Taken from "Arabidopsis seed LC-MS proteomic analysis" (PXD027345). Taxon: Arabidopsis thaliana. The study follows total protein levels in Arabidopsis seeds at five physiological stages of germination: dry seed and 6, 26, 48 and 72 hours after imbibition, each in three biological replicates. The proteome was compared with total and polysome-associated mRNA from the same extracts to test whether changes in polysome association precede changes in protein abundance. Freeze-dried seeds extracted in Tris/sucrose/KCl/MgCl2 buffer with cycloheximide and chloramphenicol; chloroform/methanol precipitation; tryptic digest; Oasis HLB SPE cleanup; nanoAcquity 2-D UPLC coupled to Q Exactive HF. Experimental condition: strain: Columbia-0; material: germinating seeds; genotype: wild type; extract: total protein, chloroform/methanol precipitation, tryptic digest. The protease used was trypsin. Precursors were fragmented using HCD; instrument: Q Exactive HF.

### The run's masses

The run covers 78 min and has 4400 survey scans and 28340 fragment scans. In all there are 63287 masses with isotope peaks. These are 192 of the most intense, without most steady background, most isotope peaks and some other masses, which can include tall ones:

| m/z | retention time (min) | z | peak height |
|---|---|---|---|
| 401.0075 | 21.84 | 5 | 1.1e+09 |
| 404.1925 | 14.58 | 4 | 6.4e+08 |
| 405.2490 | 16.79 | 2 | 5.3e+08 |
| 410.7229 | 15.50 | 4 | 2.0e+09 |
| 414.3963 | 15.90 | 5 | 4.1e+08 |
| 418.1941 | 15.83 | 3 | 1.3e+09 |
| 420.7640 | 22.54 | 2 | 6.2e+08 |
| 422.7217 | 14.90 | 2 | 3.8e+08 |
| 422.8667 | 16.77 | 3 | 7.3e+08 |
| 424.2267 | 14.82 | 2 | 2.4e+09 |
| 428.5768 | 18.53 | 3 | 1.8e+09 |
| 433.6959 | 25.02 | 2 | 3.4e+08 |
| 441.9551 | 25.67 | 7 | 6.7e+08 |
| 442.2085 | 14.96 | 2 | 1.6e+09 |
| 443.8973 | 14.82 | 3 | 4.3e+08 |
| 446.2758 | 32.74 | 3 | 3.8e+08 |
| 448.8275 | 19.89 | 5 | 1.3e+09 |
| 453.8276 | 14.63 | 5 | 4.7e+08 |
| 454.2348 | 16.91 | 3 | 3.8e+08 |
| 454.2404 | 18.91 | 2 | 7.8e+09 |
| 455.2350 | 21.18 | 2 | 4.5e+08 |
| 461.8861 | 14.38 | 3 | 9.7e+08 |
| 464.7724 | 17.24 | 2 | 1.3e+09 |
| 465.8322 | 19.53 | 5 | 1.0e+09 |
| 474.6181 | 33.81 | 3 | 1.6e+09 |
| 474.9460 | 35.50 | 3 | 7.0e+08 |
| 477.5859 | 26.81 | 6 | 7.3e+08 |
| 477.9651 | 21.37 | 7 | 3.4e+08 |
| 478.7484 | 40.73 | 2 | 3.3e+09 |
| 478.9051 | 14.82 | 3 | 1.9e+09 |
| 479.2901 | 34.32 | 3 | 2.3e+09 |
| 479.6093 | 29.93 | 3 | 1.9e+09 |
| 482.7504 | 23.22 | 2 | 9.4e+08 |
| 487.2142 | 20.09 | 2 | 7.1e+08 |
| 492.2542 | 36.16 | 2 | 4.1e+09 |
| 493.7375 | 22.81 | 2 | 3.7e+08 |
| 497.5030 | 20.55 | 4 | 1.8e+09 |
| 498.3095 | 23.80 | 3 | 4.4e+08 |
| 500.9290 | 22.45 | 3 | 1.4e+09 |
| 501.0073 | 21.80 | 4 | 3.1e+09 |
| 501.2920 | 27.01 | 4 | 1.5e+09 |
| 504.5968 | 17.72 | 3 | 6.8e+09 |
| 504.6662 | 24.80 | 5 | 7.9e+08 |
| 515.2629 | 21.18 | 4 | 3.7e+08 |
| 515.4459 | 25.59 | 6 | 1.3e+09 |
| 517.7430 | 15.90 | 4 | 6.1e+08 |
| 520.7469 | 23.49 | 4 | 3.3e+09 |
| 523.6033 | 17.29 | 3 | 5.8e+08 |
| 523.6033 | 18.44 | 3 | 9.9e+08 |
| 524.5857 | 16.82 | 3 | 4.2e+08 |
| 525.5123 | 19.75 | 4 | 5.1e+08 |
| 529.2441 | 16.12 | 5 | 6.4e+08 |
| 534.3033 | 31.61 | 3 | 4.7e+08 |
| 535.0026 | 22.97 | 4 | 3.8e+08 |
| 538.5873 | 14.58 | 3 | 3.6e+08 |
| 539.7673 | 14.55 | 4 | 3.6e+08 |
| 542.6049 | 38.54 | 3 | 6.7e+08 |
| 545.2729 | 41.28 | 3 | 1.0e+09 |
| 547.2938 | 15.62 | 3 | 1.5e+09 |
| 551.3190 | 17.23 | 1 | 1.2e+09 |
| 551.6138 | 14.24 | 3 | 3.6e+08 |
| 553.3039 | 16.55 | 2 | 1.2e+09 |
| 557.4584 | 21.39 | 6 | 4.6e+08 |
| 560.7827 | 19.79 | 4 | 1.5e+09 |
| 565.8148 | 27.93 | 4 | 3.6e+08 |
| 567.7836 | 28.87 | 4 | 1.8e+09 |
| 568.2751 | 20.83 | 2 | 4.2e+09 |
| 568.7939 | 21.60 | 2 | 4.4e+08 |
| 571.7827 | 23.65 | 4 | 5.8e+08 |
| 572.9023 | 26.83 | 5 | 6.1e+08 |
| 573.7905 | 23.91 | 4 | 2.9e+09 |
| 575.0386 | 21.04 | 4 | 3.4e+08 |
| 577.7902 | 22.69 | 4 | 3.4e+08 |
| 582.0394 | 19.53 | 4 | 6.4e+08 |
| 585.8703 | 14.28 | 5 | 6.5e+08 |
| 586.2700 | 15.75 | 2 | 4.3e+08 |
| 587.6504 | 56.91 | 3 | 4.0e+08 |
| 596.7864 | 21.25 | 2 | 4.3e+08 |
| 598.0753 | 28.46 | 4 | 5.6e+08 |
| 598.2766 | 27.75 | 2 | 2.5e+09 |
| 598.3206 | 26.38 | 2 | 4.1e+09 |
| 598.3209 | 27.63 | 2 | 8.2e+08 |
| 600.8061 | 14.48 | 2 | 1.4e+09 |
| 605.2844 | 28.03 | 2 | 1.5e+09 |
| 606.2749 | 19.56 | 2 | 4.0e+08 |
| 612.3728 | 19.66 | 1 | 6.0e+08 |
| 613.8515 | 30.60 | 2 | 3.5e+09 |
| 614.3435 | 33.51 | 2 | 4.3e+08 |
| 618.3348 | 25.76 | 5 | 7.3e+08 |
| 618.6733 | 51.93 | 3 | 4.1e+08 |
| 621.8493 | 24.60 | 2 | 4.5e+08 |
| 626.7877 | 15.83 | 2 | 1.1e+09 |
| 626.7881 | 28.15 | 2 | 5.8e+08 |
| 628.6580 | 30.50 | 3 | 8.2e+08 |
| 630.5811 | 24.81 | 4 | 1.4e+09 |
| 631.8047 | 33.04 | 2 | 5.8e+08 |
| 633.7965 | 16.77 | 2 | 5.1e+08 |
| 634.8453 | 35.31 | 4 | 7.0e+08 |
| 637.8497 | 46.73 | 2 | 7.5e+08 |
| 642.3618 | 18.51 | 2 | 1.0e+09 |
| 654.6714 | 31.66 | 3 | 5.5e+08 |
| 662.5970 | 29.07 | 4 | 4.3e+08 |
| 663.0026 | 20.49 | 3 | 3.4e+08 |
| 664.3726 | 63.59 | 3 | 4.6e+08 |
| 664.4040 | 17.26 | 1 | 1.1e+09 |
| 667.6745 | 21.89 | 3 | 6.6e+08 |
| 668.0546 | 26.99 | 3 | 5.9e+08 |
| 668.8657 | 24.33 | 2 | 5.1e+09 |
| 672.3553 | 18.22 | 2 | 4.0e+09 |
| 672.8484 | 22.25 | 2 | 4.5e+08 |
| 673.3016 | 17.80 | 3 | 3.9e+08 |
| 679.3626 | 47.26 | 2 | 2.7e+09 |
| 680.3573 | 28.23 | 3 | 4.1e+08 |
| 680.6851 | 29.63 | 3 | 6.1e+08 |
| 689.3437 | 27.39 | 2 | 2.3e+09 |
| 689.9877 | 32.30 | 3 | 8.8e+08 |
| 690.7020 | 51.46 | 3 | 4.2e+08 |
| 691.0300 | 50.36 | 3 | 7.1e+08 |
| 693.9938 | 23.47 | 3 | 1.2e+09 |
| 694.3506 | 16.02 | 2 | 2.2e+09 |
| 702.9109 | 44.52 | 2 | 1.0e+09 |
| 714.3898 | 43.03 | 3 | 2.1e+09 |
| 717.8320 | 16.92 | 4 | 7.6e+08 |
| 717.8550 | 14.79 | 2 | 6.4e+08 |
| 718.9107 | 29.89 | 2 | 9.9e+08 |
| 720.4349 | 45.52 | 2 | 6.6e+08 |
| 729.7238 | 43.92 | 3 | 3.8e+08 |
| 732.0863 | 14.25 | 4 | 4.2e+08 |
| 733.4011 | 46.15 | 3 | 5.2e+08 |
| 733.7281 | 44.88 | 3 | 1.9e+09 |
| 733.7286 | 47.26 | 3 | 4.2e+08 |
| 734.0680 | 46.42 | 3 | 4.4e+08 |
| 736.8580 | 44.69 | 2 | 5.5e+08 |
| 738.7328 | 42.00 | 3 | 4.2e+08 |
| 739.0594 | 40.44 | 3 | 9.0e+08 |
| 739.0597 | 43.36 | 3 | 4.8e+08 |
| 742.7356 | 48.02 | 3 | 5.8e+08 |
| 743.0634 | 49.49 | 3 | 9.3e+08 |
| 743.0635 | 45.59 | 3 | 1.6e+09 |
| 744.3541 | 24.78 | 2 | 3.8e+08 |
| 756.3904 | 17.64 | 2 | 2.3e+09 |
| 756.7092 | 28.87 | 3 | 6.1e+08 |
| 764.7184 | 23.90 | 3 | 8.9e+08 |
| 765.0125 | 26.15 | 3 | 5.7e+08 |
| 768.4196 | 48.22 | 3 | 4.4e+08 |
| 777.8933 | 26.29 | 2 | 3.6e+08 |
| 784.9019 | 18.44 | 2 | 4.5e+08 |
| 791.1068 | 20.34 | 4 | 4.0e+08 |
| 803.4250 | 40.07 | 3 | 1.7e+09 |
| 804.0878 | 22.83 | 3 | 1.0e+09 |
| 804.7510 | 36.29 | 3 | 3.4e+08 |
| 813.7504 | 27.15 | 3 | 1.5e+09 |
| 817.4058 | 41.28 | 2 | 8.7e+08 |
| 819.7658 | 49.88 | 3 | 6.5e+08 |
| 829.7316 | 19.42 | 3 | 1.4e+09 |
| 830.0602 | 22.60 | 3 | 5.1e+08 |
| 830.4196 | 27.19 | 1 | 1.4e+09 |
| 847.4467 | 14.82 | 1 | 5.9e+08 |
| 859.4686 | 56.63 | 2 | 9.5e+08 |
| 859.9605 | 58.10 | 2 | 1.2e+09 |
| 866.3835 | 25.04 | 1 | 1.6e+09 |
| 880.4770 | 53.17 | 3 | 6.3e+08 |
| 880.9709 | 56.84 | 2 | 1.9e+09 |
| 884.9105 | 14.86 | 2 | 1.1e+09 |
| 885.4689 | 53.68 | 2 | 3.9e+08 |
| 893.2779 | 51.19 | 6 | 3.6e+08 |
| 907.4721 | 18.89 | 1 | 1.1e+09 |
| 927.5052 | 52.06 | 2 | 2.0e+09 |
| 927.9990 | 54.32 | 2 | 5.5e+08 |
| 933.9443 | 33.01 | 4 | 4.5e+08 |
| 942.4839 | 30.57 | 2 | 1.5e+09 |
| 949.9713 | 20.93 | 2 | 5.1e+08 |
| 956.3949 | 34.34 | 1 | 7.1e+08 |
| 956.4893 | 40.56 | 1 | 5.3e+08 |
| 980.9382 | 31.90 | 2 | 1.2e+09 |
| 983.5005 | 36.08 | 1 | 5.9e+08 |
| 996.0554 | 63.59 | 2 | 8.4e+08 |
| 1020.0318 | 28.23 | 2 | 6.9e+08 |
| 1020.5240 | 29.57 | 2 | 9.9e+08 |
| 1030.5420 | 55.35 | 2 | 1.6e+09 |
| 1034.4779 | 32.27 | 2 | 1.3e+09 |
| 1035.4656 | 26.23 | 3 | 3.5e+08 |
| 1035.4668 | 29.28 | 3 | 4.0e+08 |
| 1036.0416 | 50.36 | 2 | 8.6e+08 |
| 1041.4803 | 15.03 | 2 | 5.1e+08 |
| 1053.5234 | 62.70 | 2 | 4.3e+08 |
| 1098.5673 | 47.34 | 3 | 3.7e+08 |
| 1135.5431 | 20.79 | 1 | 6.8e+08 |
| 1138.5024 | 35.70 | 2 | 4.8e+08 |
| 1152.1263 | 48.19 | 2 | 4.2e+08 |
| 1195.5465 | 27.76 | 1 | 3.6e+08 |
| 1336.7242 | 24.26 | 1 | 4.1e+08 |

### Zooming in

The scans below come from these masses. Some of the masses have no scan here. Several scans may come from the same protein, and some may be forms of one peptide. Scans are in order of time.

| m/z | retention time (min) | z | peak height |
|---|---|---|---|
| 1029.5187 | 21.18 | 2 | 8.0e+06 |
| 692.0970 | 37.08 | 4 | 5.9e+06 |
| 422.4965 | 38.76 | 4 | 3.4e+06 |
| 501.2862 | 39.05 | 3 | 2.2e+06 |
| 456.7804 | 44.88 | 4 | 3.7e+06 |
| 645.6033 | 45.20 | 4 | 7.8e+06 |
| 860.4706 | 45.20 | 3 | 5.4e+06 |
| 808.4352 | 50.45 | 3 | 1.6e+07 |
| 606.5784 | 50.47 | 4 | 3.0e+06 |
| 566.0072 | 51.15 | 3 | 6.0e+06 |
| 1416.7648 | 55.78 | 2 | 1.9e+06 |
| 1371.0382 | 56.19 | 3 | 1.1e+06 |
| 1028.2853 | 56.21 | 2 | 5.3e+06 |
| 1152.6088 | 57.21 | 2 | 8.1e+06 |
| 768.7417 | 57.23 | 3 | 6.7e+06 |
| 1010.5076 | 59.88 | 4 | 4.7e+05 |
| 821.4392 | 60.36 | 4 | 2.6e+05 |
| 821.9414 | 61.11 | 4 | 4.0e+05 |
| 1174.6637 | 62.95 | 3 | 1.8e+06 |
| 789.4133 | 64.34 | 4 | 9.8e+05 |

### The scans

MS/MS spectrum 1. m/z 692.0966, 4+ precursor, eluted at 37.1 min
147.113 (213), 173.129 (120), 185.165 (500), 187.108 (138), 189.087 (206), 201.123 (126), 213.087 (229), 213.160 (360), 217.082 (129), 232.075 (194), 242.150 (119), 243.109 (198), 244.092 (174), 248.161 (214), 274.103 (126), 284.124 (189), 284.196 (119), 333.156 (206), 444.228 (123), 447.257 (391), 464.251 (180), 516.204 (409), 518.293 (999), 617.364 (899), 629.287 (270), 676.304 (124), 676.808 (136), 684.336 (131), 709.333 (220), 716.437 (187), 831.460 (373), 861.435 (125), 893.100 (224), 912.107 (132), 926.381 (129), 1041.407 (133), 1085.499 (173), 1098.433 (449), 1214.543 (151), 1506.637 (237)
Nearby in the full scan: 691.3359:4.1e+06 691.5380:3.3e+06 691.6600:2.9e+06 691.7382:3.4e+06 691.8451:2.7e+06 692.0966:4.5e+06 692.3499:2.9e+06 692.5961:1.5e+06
What each peak is: y1 +K (147.11), y2 +T (248.16), y4 +AQ (447.26), y5 +A (518.29), y6 +V (617.36), y7 +V (716.44), y8 +D (831.46), b2 +VI (213.16), b3 +A (284.20), b4 +C(cam) (444.23), a2 (185.17), int. ST (189.09), int. AC(cam) (232.08), int. VAA (242.15)
Proposed peptide: VIAC(cam)VGETLEEREAGSTMDVVAAQTK picked at isotope +1
How sure: strong
Alternative assignments: none close
Source protein: Triosephosphate isomerase, cytosolic (CTIMC, P48491)

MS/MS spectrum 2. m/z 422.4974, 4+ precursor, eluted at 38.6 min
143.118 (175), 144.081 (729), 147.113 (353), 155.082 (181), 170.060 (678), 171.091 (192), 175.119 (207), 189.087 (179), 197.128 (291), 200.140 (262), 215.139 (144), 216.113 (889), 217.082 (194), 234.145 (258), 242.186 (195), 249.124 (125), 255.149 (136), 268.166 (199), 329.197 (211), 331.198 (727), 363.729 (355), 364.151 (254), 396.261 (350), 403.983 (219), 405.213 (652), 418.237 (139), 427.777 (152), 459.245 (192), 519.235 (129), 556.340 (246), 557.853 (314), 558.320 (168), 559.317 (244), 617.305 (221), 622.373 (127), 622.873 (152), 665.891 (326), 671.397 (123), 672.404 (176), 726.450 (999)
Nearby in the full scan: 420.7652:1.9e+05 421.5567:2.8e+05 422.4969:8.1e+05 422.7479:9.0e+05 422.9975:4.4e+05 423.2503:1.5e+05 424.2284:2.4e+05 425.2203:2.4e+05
What each peak is: y1 +K (147.11), y2 +S (234.15), y3 +P (331.20), y7 (726.45), y7^2 (363.73), y8^2 +K (427.78), y10^2 +FL (557.85), y11^2 +E (622.37), y12^2 +S (665.89), a1 (216.11), a2 (329.20), p-NH3^4 (418.24), int. PG (155.08), int. SE-CO (189.09), int. SE (217.08), int. LK (242.19), int. PGL (268.17), int. SEF (364.15), int. LKPG (396.26), y11^2 M+1 (622.87)
Proposed peptide: (cam)-WLSEFLKPGLKPSK
How sure: moderate
Alternative assignments: none close
Source protein: Beta-glucosidase 19 (BGLU19, Q9LIF9), if the peptide is right

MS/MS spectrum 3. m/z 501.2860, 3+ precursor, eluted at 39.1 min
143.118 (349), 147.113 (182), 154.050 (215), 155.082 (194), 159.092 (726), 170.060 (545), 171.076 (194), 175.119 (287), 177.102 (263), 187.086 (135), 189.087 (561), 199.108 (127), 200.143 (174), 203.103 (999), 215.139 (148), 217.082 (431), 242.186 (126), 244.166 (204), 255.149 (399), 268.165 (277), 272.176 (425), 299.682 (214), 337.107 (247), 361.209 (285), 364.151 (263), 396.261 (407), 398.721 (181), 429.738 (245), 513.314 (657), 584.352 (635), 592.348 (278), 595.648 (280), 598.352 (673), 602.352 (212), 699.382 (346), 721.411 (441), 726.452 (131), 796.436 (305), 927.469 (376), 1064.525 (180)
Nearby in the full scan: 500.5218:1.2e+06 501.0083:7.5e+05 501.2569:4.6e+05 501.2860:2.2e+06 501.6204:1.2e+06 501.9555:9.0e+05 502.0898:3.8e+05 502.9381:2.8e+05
What each peak is: y2 +PS (203.10), y6 (598.35), y6^2 (299.68), y7 +K (726.45), a2 (272.18), int. PGL (268.17), int. SEF (364.15), int. LKPG (396.26), immonium W (159.09)
Proposed peptide: WLSEFLKPGLKPS
How sure: moderate
Alternative assignments: none close
Source protein: Beta-glucosidase 19 (BGLU19, Q9LIF9), if the peptide is right

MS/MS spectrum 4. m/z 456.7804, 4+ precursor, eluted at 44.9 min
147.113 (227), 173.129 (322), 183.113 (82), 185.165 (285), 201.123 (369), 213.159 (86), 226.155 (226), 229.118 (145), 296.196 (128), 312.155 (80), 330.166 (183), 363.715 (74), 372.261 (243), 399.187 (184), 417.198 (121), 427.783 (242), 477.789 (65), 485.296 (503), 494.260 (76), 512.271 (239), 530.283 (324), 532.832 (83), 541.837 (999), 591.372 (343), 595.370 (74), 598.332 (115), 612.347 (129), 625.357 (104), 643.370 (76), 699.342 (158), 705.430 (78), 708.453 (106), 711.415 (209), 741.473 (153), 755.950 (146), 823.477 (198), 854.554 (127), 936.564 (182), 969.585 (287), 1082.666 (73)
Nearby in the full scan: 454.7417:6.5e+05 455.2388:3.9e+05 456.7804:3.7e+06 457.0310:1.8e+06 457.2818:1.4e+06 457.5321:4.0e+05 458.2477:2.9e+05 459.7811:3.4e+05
What each peak is: y1 +K (147.11), y3 +PK (372.26), y6 +NRV (741.47), y7 +I (854.55), y7^2 (427.78), y8 +D (969.59), y8^2 (485.30), y9 +I (1082.67), y9^2 (541.84), y10^2 +V (591.37), y12^2 +DI (705.43), y13^2 +T (755.95), b2 +LS (201.12), b5 +LTD (530.28), b6 +I (643.37), y9-H2O^2 (532.83), b2-H2O (183.11), b3-H2O (296.20), b5-H2O (512.27), b6-H2O (625.36), a2 (173.13), int. IV-CO (185.17), int. IV (213.16), int. PK (226.16), int. DI (229.12), int. LTD-H2O (312.16), int. LTD (330.17), int. SLTD (417.20)
Proposed peptide: LSLTDIVIDINRVPKK
How sure: very strong
Alternative assignments: none close
Source protein: Large ribosomal subunit protein eL14y (RPL14B, Q9T043) (or a close relative)

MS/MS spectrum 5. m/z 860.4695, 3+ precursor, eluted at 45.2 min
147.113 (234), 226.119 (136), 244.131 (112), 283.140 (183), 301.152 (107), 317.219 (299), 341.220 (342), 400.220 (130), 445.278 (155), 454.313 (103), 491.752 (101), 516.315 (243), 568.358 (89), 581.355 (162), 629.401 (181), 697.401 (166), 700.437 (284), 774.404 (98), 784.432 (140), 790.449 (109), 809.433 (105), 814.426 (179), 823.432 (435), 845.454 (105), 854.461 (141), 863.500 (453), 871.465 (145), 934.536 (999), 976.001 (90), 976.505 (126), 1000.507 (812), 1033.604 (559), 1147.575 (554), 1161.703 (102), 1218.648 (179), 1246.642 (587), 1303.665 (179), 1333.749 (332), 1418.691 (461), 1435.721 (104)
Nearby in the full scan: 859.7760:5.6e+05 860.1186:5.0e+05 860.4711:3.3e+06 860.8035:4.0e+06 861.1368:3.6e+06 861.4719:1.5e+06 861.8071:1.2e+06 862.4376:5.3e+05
What each peak is: y1 +K (147.11), y3 +GL (317.22), y4 +Q (445.28), y5 +A (516.32), y6 +L (629.40), y7 +A (700.44), y8 +Y (863.50), y9 +A (934.54), y10 +V (1033.60), y11 +K (1161.70), y11^2 (581.36), y13 +GD (1333.75), y15^2 +FV (790.45), b4 (454.31), b5 +N (568.36), b6 +E (697.40), b7 +S (784.43), b8 +S (871.47), b9 +E (1000.51), b10 +F (1147.58), b11 +V (1246.64), b12 +G (1303.67), b13 +D (1418.69), b15^2 +KV (823.43), b18^2 +AYA (976.00), b9-H2O^2 (491.75), b15-H2O^2 (814.43), a11 (1218.65), p-H2O^3 (854.46), int. DK (244.13), int. GDK (301.15), int. ILN (341.22), int. VGDK (400.22), b18^2 M+1 (976.51)
Proposed peptide: RAILNESSEFVGDKVAYALAQGLK
How sure: very strong
Alternative assignments: none close
Source protein: Triosephosphate isomerase, cytosolic (CTIMC, P48491)

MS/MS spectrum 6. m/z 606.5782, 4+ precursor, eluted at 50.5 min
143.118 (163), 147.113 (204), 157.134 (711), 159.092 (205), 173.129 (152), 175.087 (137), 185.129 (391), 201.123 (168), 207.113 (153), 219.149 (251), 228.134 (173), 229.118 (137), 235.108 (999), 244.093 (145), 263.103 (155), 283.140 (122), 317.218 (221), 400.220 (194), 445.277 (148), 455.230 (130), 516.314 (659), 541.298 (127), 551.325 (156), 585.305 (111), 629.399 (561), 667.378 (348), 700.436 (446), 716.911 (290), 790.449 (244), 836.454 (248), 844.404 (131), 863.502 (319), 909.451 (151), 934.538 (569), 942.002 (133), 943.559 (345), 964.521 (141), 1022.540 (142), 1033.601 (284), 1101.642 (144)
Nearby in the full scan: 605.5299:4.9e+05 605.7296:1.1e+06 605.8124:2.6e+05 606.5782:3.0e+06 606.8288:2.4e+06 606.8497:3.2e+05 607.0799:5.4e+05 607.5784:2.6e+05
Against scan 5, the neutral mass is about 156.10 Da lighter. Recurring here: that scan's y4, y5, y6, y7, y8, y9, y10 and y15^2. Moved by the same mass: scan 5's b6 to 541.30 (b5 here), b9 to 844.40 (b8 here).
What each peak is: y1 +K (147.11), y3 +GL (317.22), y4 +Q (445.28), y5 +A (516.31), y6 +L (629.40), y7 +A (700.44), y8 +Y (863.50), y9 +A (934.54), y10 +V (1033.60), y13^2 +GDK (667.38), y14^2 +V (716.91), y15^2 +F (790.45), y18^2 +SSE (942.00), b2 +AI (185.13), b5 +LNE (541.30), b8 +SSE (844.40), a2 (157.13), int. AY-CO (207.11), int. LN (228.13), int. AY (235.11), int. NE (244.09), int. VGDK (400.22)
Proposed peptide: AILNESSEFVGDKVAYALAQGLK
How sure: very strong
Alternative assignments: none close
Source protein: Triosephosphate isomerase, cytosolic (CTIMC, P48491)

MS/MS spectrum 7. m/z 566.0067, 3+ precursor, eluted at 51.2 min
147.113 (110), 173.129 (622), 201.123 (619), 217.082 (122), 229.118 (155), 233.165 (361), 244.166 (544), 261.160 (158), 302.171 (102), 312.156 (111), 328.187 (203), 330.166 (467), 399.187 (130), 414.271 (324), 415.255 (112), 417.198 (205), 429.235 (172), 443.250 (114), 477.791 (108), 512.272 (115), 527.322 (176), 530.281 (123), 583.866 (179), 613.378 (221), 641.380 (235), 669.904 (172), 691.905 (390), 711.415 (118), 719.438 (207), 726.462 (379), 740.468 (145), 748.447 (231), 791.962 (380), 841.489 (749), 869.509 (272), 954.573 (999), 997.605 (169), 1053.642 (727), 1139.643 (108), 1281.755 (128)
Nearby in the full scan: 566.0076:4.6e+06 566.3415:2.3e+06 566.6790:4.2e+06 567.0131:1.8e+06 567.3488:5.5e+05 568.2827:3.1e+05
Relative to scan 4, this peptide measures about 128.09 Da lighter. The peaks in common include scan 4's b2, b5 and y1. Moved by the same mass: scan 4's y3 to 244.17 (y2 here), y6 to 613.38 (y5 here), y7 to 726.46 (y6 here), y8 to 841.49 (y7 here), y9 to 954.57 (y8 here).
What each peak is: y1 +K (147.11), y2 +P (244.17), y5 +NRV (613.38), y6 +I (726.46), y7 +D (841.49), y8 +I (954.57), y8^2 (477.79), y9 +V (1053.64), y9^2 (527.32), y10^2 +I (583.87), y11 +D (1281.76), y11^2 (641.38), y12^2 +T (691.91), y13^2 +L (748.45), y14^2 +S (791.96), b2 +LS (201.12), b4 +LT (415.26), b5 +D (530.28), b5-H2O (512.27), a2 (173.13), int. TD (217.08), int. DI (229.12), int. SLT (302.17), int. LTD-H2O (312.16), int. DIV (328.19), int. LTD (330.17), int. SLTD (417.20), int. TDIV (429.24), int. LTDI (443.25)
Proposed peptide: LSLTDIVIDINRVPK
How sure: very strong
Alternative assignments: none close
Source protein: Large ribosomal subunit protein eL14y (RPL14B, Q9T043) (or a close relative)

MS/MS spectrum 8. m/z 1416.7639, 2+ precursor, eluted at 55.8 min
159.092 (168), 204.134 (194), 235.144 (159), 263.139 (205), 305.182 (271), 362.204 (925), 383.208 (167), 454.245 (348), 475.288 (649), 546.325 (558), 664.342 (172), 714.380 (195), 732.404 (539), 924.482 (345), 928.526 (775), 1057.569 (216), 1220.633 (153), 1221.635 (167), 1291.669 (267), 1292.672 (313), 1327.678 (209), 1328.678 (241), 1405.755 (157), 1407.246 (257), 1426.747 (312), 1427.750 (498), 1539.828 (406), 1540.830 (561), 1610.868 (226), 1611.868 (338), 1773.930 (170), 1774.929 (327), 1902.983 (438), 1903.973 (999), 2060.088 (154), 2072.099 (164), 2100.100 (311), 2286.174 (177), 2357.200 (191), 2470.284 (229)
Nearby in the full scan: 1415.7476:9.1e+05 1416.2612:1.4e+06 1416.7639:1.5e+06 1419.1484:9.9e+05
What each peak is: y2 +GK (204.13), y3 +T (305.18), y4 +G (362.20), y5 +I (475.29), y6 +A (546.33), y7 +W (732.40), y9 +PV (928.53), y10 +E (1057.57), y11 +Y (1220.63), y12 +A (1291.67), b12 (1327.68), b13 +V (1426.75), b14 +I (1539.83), b15 +A (1610.87), b16 +Y (1773.93), b17 +E (1902.98), p-NH3^2 (1407.25), int. PVW (383.21), int. PVWA (454.25), immonium W (159.09), y11 M+1 (1221.64), y12 M+1 (1292.67), b12 M+1 (1328.68), b13 M+1 (1427.75), b14 M+1 (1540.83), b15 M+1 (1611.87), b16 M+1 (1774.93), b17 M+1 (1903.97)
Proposed peptide: AIADRVTNWSNVVIAYEPVWAIGTGK picked at isotope +2
How sure: strong
Alternative assignments: none close
Source protein: Triosephosphate isomerase, cytosolic (CTIMC, P48491)

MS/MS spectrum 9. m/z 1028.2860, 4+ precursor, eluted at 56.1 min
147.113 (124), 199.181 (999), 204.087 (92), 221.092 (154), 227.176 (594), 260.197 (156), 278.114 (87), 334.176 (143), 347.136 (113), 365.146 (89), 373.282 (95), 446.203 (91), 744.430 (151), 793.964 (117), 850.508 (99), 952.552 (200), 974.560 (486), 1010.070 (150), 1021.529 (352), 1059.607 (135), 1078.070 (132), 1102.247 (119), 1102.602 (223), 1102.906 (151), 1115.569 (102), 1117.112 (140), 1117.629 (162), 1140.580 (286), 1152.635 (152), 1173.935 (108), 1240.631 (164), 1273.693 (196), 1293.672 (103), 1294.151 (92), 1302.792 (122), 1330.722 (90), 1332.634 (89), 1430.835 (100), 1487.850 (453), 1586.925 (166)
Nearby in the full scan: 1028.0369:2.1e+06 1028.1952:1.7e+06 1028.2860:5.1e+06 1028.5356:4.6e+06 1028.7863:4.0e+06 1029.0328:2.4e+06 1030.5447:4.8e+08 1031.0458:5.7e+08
What each peak is: y1 +K (147.11), y2 +I (260.20), y3 +I (373.28), y8 (974.56), y13 (1430.84), y14 +G (1487.85), y14^2 (744.43), y15 +V (1586.93), y15^2 (793.96), y16^2 +L (850.51), y18^2 +GF (952.55), y19^2 +D (1010.07), y20^2 +V (1059.61), y21^2 +D (1117.11), y22^2 +A (1152.64), y25^2 +GGQ (1273.69), y32^3 (1102.25), b2 +II (227.18), a2 (199.18), int. YG (221.09), int. YGG (278.11), int. IYG (334.18), int. YGGS (365.15)
Proposed peptide: IIYGGSVNGGNC(cam)KELGGQADVDGFLVGGASLKPEFIDIIK picked at isotope +2
How sure: weak
Alternative assignments: IIYGGSVN(deam)GGNC(cam)KELGGQADVDGFLVGGASLKPEFIDIIK picked at isotope +1 [very weak]; IIYGGSVNGGN(deam)C(cam)KELGGQADVDGFLVGGASLKPEFIDIIK picked at isotope +1 [very weak]
Source protein: Triosephosphate isomerase, cytosolic (CTIMC, P48491)

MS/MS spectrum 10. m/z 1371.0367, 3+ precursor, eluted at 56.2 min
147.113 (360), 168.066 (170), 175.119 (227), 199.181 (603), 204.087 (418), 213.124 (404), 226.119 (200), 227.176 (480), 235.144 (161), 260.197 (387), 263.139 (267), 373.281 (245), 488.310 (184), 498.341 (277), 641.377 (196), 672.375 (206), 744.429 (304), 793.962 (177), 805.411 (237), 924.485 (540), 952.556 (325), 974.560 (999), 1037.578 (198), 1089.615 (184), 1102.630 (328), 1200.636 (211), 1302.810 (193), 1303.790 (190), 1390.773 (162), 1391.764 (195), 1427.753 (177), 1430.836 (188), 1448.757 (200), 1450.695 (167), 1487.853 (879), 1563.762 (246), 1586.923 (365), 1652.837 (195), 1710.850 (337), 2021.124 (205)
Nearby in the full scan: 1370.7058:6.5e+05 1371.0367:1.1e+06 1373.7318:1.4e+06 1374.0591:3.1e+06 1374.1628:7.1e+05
What each peak is: y1 +K (147.11), y2 +I (260.20), y3 +I (373.28), y4 +D (488.31), y8 (974.56), y13 (1430.84), y14 +G (1487.85), y14^2 (744.43), y15 +V (1586.92), y15^2 (793.96), y18^2 +GFL (952.56), y32^2 (1652.84), b2 +II (227.18), b8 (805.41), b15 (1563.76), b7-H2O (672.38), a2 (199.18)
Proposed peptide: IIYGGSVN(deam)GGNC(cam)KELGGQADVDGFLVGGASLKPEFIDIIK picked at isotope +2
How sure: strong
Alternative assignments: none close
Source protein: Triosephosphate isomerase, cytosolic (CTIMC, P48491)

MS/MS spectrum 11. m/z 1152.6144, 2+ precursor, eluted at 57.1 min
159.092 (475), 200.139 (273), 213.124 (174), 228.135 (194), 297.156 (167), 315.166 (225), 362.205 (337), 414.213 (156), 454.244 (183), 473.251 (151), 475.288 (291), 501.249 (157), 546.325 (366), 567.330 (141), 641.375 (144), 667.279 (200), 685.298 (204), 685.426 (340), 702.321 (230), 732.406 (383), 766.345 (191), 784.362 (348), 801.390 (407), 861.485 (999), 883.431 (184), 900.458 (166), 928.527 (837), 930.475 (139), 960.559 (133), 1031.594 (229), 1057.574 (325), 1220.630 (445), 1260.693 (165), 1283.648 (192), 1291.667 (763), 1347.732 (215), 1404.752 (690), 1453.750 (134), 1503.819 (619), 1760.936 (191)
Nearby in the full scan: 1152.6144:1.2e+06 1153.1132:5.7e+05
What each peak is: y4 (362.21), y5 +I (475.29), y6 +A (546.33), y7 +W (732.41), y9 +PV (928.53), y10 +E (1057.57), y11 +Y (1220.63), y12 +A (1291.67), y13 +I (1404.75), y14 +V (1503.82), b3 +VTN (315.17), b4 +W (501.25), b6 +SN (702.32), b7 +V (801.39), b8 +V (900.46), b3-H2O (297.16), b6-NH3 (685.30), b7-NH3 (784.36), b8-NH3 (883.43), a4 (473.25), int. PVWA (454.24), int. PVWAI (567.33), immonium W (159.09)
Proposed peptide: VTNWSNVVIAYEPVWAIGTGK
How sure: very strong
Alternative assignments: none close
Source protein: Triosephosphate isomerase, cytosolic (CTIMC, P48491)

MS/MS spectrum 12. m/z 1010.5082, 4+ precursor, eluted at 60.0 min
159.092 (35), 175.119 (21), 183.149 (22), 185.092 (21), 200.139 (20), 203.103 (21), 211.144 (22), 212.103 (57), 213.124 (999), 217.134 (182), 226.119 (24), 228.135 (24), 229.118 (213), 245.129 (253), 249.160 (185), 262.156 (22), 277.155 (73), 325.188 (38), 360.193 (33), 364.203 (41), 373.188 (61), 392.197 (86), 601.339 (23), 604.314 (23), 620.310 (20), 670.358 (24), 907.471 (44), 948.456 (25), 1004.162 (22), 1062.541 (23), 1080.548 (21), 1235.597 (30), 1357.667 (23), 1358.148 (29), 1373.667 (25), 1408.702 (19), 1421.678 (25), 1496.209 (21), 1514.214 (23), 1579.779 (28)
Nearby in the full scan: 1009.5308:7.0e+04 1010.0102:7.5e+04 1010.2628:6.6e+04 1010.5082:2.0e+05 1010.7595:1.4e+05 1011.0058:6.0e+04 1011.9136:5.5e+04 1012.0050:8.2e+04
What each peak is: no ion series assigned
Proposed peptide: no reliable match

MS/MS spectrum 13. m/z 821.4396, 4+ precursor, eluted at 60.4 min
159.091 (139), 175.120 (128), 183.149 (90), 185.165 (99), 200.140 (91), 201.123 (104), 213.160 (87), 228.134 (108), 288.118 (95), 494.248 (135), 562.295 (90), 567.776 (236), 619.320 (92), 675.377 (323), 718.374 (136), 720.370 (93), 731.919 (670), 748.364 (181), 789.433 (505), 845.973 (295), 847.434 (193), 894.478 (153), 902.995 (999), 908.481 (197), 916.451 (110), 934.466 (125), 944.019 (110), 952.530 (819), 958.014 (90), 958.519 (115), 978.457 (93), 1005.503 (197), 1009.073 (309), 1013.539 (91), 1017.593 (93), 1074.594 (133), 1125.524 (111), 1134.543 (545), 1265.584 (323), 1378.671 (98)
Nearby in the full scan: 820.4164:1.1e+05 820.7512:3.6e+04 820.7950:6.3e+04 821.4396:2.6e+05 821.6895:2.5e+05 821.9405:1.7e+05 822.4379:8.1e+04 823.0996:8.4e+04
What each peak is: y1 +R (175.12), y11^2 (675.38), y12^2 +I (731.92), y13^2 +D (789.43), y14^2 +L (845.97), y15^2 +N (903.00), y16^2 +V (952.53), y17^2 +L (1009.07), y18^2 +M (1074.59), b6 (562.30), b7 +G (619.32), b8 +E (748.36), b9 +V (847.43), b10 +S (934.47), b11 +A (1005.50), b12 +E (1134.54), b12^2 (567.78), b13 +M (1265.58), b14 +L (1378.67), y15-NH3^2 (894.48), y16-NH3^2 (944.02), b10-H2O (916.45), b11-H2O^2 (494.25), a8 (720.37), int. LV-CO (185.17), int. NL-CO (200.14), int. LV (213.16), int. NL (228.13), int. TGE (288.12), immonium W (159.09)
Proposed peptide: KGGAFTGEVSAEMLVNLDIPWVILGHSERR picked at isotope +1
How sure: very strong
Alternative assignments: none close
Source protein: Triosephosphate isomerase, cytosolic (CTIMC, P48491)

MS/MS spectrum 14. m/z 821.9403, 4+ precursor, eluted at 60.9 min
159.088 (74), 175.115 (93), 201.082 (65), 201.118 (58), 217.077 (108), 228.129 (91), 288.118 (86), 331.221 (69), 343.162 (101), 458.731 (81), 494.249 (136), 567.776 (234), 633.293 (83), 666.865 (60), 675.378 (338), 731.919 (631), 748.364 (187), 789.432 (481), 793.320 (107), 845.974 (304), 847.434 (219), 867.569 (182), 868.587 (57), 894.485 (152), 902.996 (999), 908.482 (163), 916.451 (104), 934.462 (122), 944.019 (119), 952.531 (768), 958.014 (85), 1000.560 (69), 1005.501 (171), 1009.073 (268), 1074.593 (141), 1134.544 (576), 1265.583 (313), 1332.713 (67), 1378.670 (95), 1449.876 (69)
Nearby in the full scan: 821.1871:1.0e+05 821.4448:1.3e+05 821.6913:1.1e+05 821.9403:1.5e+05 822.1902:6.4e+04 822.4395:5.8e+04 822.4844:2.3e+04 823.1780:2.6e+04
What each peak is: y2 +RR (331.22), y11^2 (675.38), y12^2 +I (731.92), y13^2 +D (789.43), y14^2 +L (845.97), y15^2 +N (903.00), y16^2 +V (952.53), y17^2 +L (1009.07), y18^2 +M (1074.59), b8 (748.36), b9 +V (847.43), b10 +S (934.46), b11 +A (1005.50), b12 +E (1134.54), b12^2 (567.78), b13 +M (1265.58), b13^2 (633.29), b14 +L (1378.67), y11-NH3 (1332.71), y11-NH3^2 (666.87), y15-NH3^2 (894.49), y16-NH3^2 (944.02), y17-NH3^2 (1000.56), b10-H2O (916.45), b10-H2O^2 (458.73), b11-H2O^2 (494.25), int. TGE (288.12), int. NLD (343.16)
Proposed peptide: KGGAFTGEVSAEMLVNLDIPWVILGHSERR picked at isotope +3
How sure: strong
Alternative assignments: none close
Source protein: Triosephosphate isomerase, cytosolic (CTIMC, P48491)

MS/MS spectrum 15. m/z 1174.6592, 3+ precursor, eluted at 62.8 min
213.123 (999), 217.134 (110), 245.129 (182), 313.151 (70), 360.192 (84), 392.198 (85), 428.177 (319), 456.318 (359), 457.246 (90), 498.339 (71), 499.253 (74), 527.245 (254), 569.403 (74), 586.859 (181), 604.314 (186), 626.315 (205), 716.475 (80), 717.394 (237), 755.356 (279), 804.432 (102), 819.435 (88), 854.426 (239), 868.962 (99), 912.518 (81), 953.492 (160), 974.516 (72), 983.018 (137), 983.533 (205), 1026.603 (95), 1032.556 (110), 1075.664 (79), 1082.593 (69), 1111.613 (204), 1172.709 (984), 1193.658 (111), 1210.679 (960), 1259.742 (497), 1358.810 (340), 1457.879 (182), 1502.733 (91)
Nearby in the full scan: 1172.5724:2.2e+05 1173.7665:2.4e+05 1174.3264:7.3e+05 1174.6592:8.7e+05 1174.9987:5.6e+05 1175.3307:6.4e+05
What each peak is: y4 (456.32), y5 +L (569.40), y6 +F (716.48), y9 +PYV (1075.66), y10 +P (1172.71), y10^2 (586.86), y11 +S (1259.74), y12 +V (1358.81), y13 +V (1457.88), b8 (912.52), b10 +AQ (1111.61), b11 +V (1210.68), b15^2 (819.44), b16^2 +V (868.96), b18^2 +VE (983.02), b19^2 +V (1032.56), b11-NH3 (1193.66), int. PSQ (313.15), int. PYV (360.19), int. PSQD (428.18), int. PPYV (457.25), int. PSQDV (527.25), int. PPYVF (604.31), int. PSQDVV (626.32), int. PPYVFL (717.39)
Proposed peptide: KIVNTLNEAQVPSQDVVEVVVSPPYVFLPLVK picked at isotope +1
How sure: strong
Alternative assignments: none close
Source protein: Triosephosphate isomerase, cytosolic (CTIMC, P48491)

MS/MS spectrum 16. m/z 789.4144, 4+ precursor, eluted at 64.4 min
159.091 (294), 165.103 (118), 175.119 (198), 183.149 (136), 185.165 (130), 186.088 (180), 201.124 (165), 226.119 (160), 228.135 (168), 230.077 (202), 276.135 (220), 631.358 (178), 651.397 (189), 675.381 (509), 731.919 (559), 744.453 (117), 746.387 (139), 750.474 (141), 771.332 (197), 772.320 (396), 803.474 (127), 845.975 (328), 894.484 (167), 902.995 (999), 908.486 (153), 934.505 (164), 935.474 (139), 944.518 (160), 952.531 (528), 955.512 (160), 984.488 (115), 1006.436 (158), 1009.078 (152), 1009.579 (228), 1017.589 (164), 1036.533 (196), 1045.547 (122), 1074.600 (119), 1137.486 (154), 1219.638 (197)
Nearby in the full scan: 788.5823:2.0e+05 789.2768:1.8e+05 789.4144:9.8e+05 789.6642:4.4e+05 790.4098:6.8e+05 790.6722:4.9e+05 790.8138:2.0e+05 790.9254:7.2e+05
What each peak is: y1 +R (175.12), y11^2 (675.38), y12^2 +I (731.92), y14^2 +LD (845.98), y15^2 +N (903.00), y16^2 +V (952.53), y17^2 +L (1009.08), y18^2 +M (1074.60), b3 +GGA (186.09), b11 (1006.44), b12 +M (1137.49), y15-NH3^2 (894.48), int. NL (228.14), int. GAF (276.14), immonium W (159.09), y17^2 M+1 (1009.58)
Proposed peptide: GGAFTGEVSAEMLVNLDIPWVILGHSERR picked at isotope +1
How sure: strong
Alternative assignments: none close
Source protein: Triosephosphate isomerase, cytosolic (CTIMC, P48491)

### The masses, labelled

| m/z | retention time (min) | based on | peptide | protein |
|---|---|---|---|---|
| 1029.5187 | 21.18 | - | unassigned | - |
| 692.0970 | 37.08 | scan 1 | VIAC(cam)VGETLEEREAGSTMDVVAAQTK picked at isotope +1 | CTIMC |
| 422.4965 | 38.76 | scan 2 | (cam)-WLSEFLKPGLKPSK (uncertain) | BGLU19, if the peptide is right |
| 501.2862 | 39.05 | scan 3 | WLSEFLKPGLKPS (uncertain) | BGLU19, if the peptide is right |
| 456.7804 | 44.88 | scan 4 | LSLTDIVIDINRVPKK | RPL14B (or a close relative) |
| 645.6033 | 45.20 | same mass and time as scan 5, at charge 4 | RAILNESSEFVGDKVAYALAQGLK | CTIMC |
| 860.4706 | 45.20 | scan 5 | RAILNESSEFVGDKVAYALAQGLK | CTIMC |
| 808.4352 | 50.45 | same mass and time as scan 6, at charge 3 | AILNESSEFVGDKVAYALAQGLK | CTIMC |
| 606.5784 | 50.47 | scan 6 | AILNESSEFVGDKVAYALAQGLK | CTIMC |
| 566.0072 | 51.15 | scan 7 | LSLTDIVIDINRVPK | RPL14B (or a close relative) |
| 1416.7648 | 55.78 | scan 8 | AIADRVTNWSNVVIAYEPVWAIGTGK picked at isotope +2 | CTIMC |
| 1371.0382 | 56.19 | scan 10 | IIYGGSVN(deam)GGNC(cam)KELGGQADVDGFLVGGASLKPEFIDIIK picked at isotope +2 | CTIMC |
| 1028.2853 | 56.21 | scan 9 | IIYGGSVNGGNC(cam)KELGGQADVDGFLVGGASLKPEFIDIIK picked at isotope +2 (uncertain) | CTIMC |
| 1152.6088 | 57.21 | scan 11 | VTNWSNVVIAYEPVWAIGTGK | CTIMC |
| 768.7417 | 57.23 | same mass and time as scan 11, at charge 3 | VTNWSNVVIAYEPVWAIGTGK | CTIMC |
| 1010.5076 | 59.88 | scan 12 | unassigned | - |
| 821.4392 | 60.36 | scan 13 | KGGAFTGEVSAEMLVNLDIPWVILGHSERR picked at isotope +1 | CTIMC |
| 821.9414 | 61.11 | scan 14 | KGGAFTGEVSAEMLVNLDIPWVILGHSERR picked at isotope +3 | CTIMC |
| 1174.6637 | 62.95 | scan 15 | KIVNTLNEAQVPSQDVVEVVVSPPYVFLPLVK picked at isotope +1 | CTIMC |
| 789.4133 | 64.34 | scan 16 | GGAFTGEVSAEMLVNLDIPWVILGHSERR picked at isotope +1 | CTIMC |

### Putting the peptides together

- Scans 1, 5, 6, 8, 9, 10, 11, 13, 14, 15 and 16: 9 peptides of Triosephosphate isomerase, cytosolic (CTIMC, P48491). These scans cover residues 22-53, 71-175 and 207-246 of its 254 residues.
- Scans 4 and 7: 2 peptides of Large ribosomal subunit protein eL14y (RPL14B, Q9T043). These scans cover residues 53-68 of its 134 residues. Each could also come from a close relative.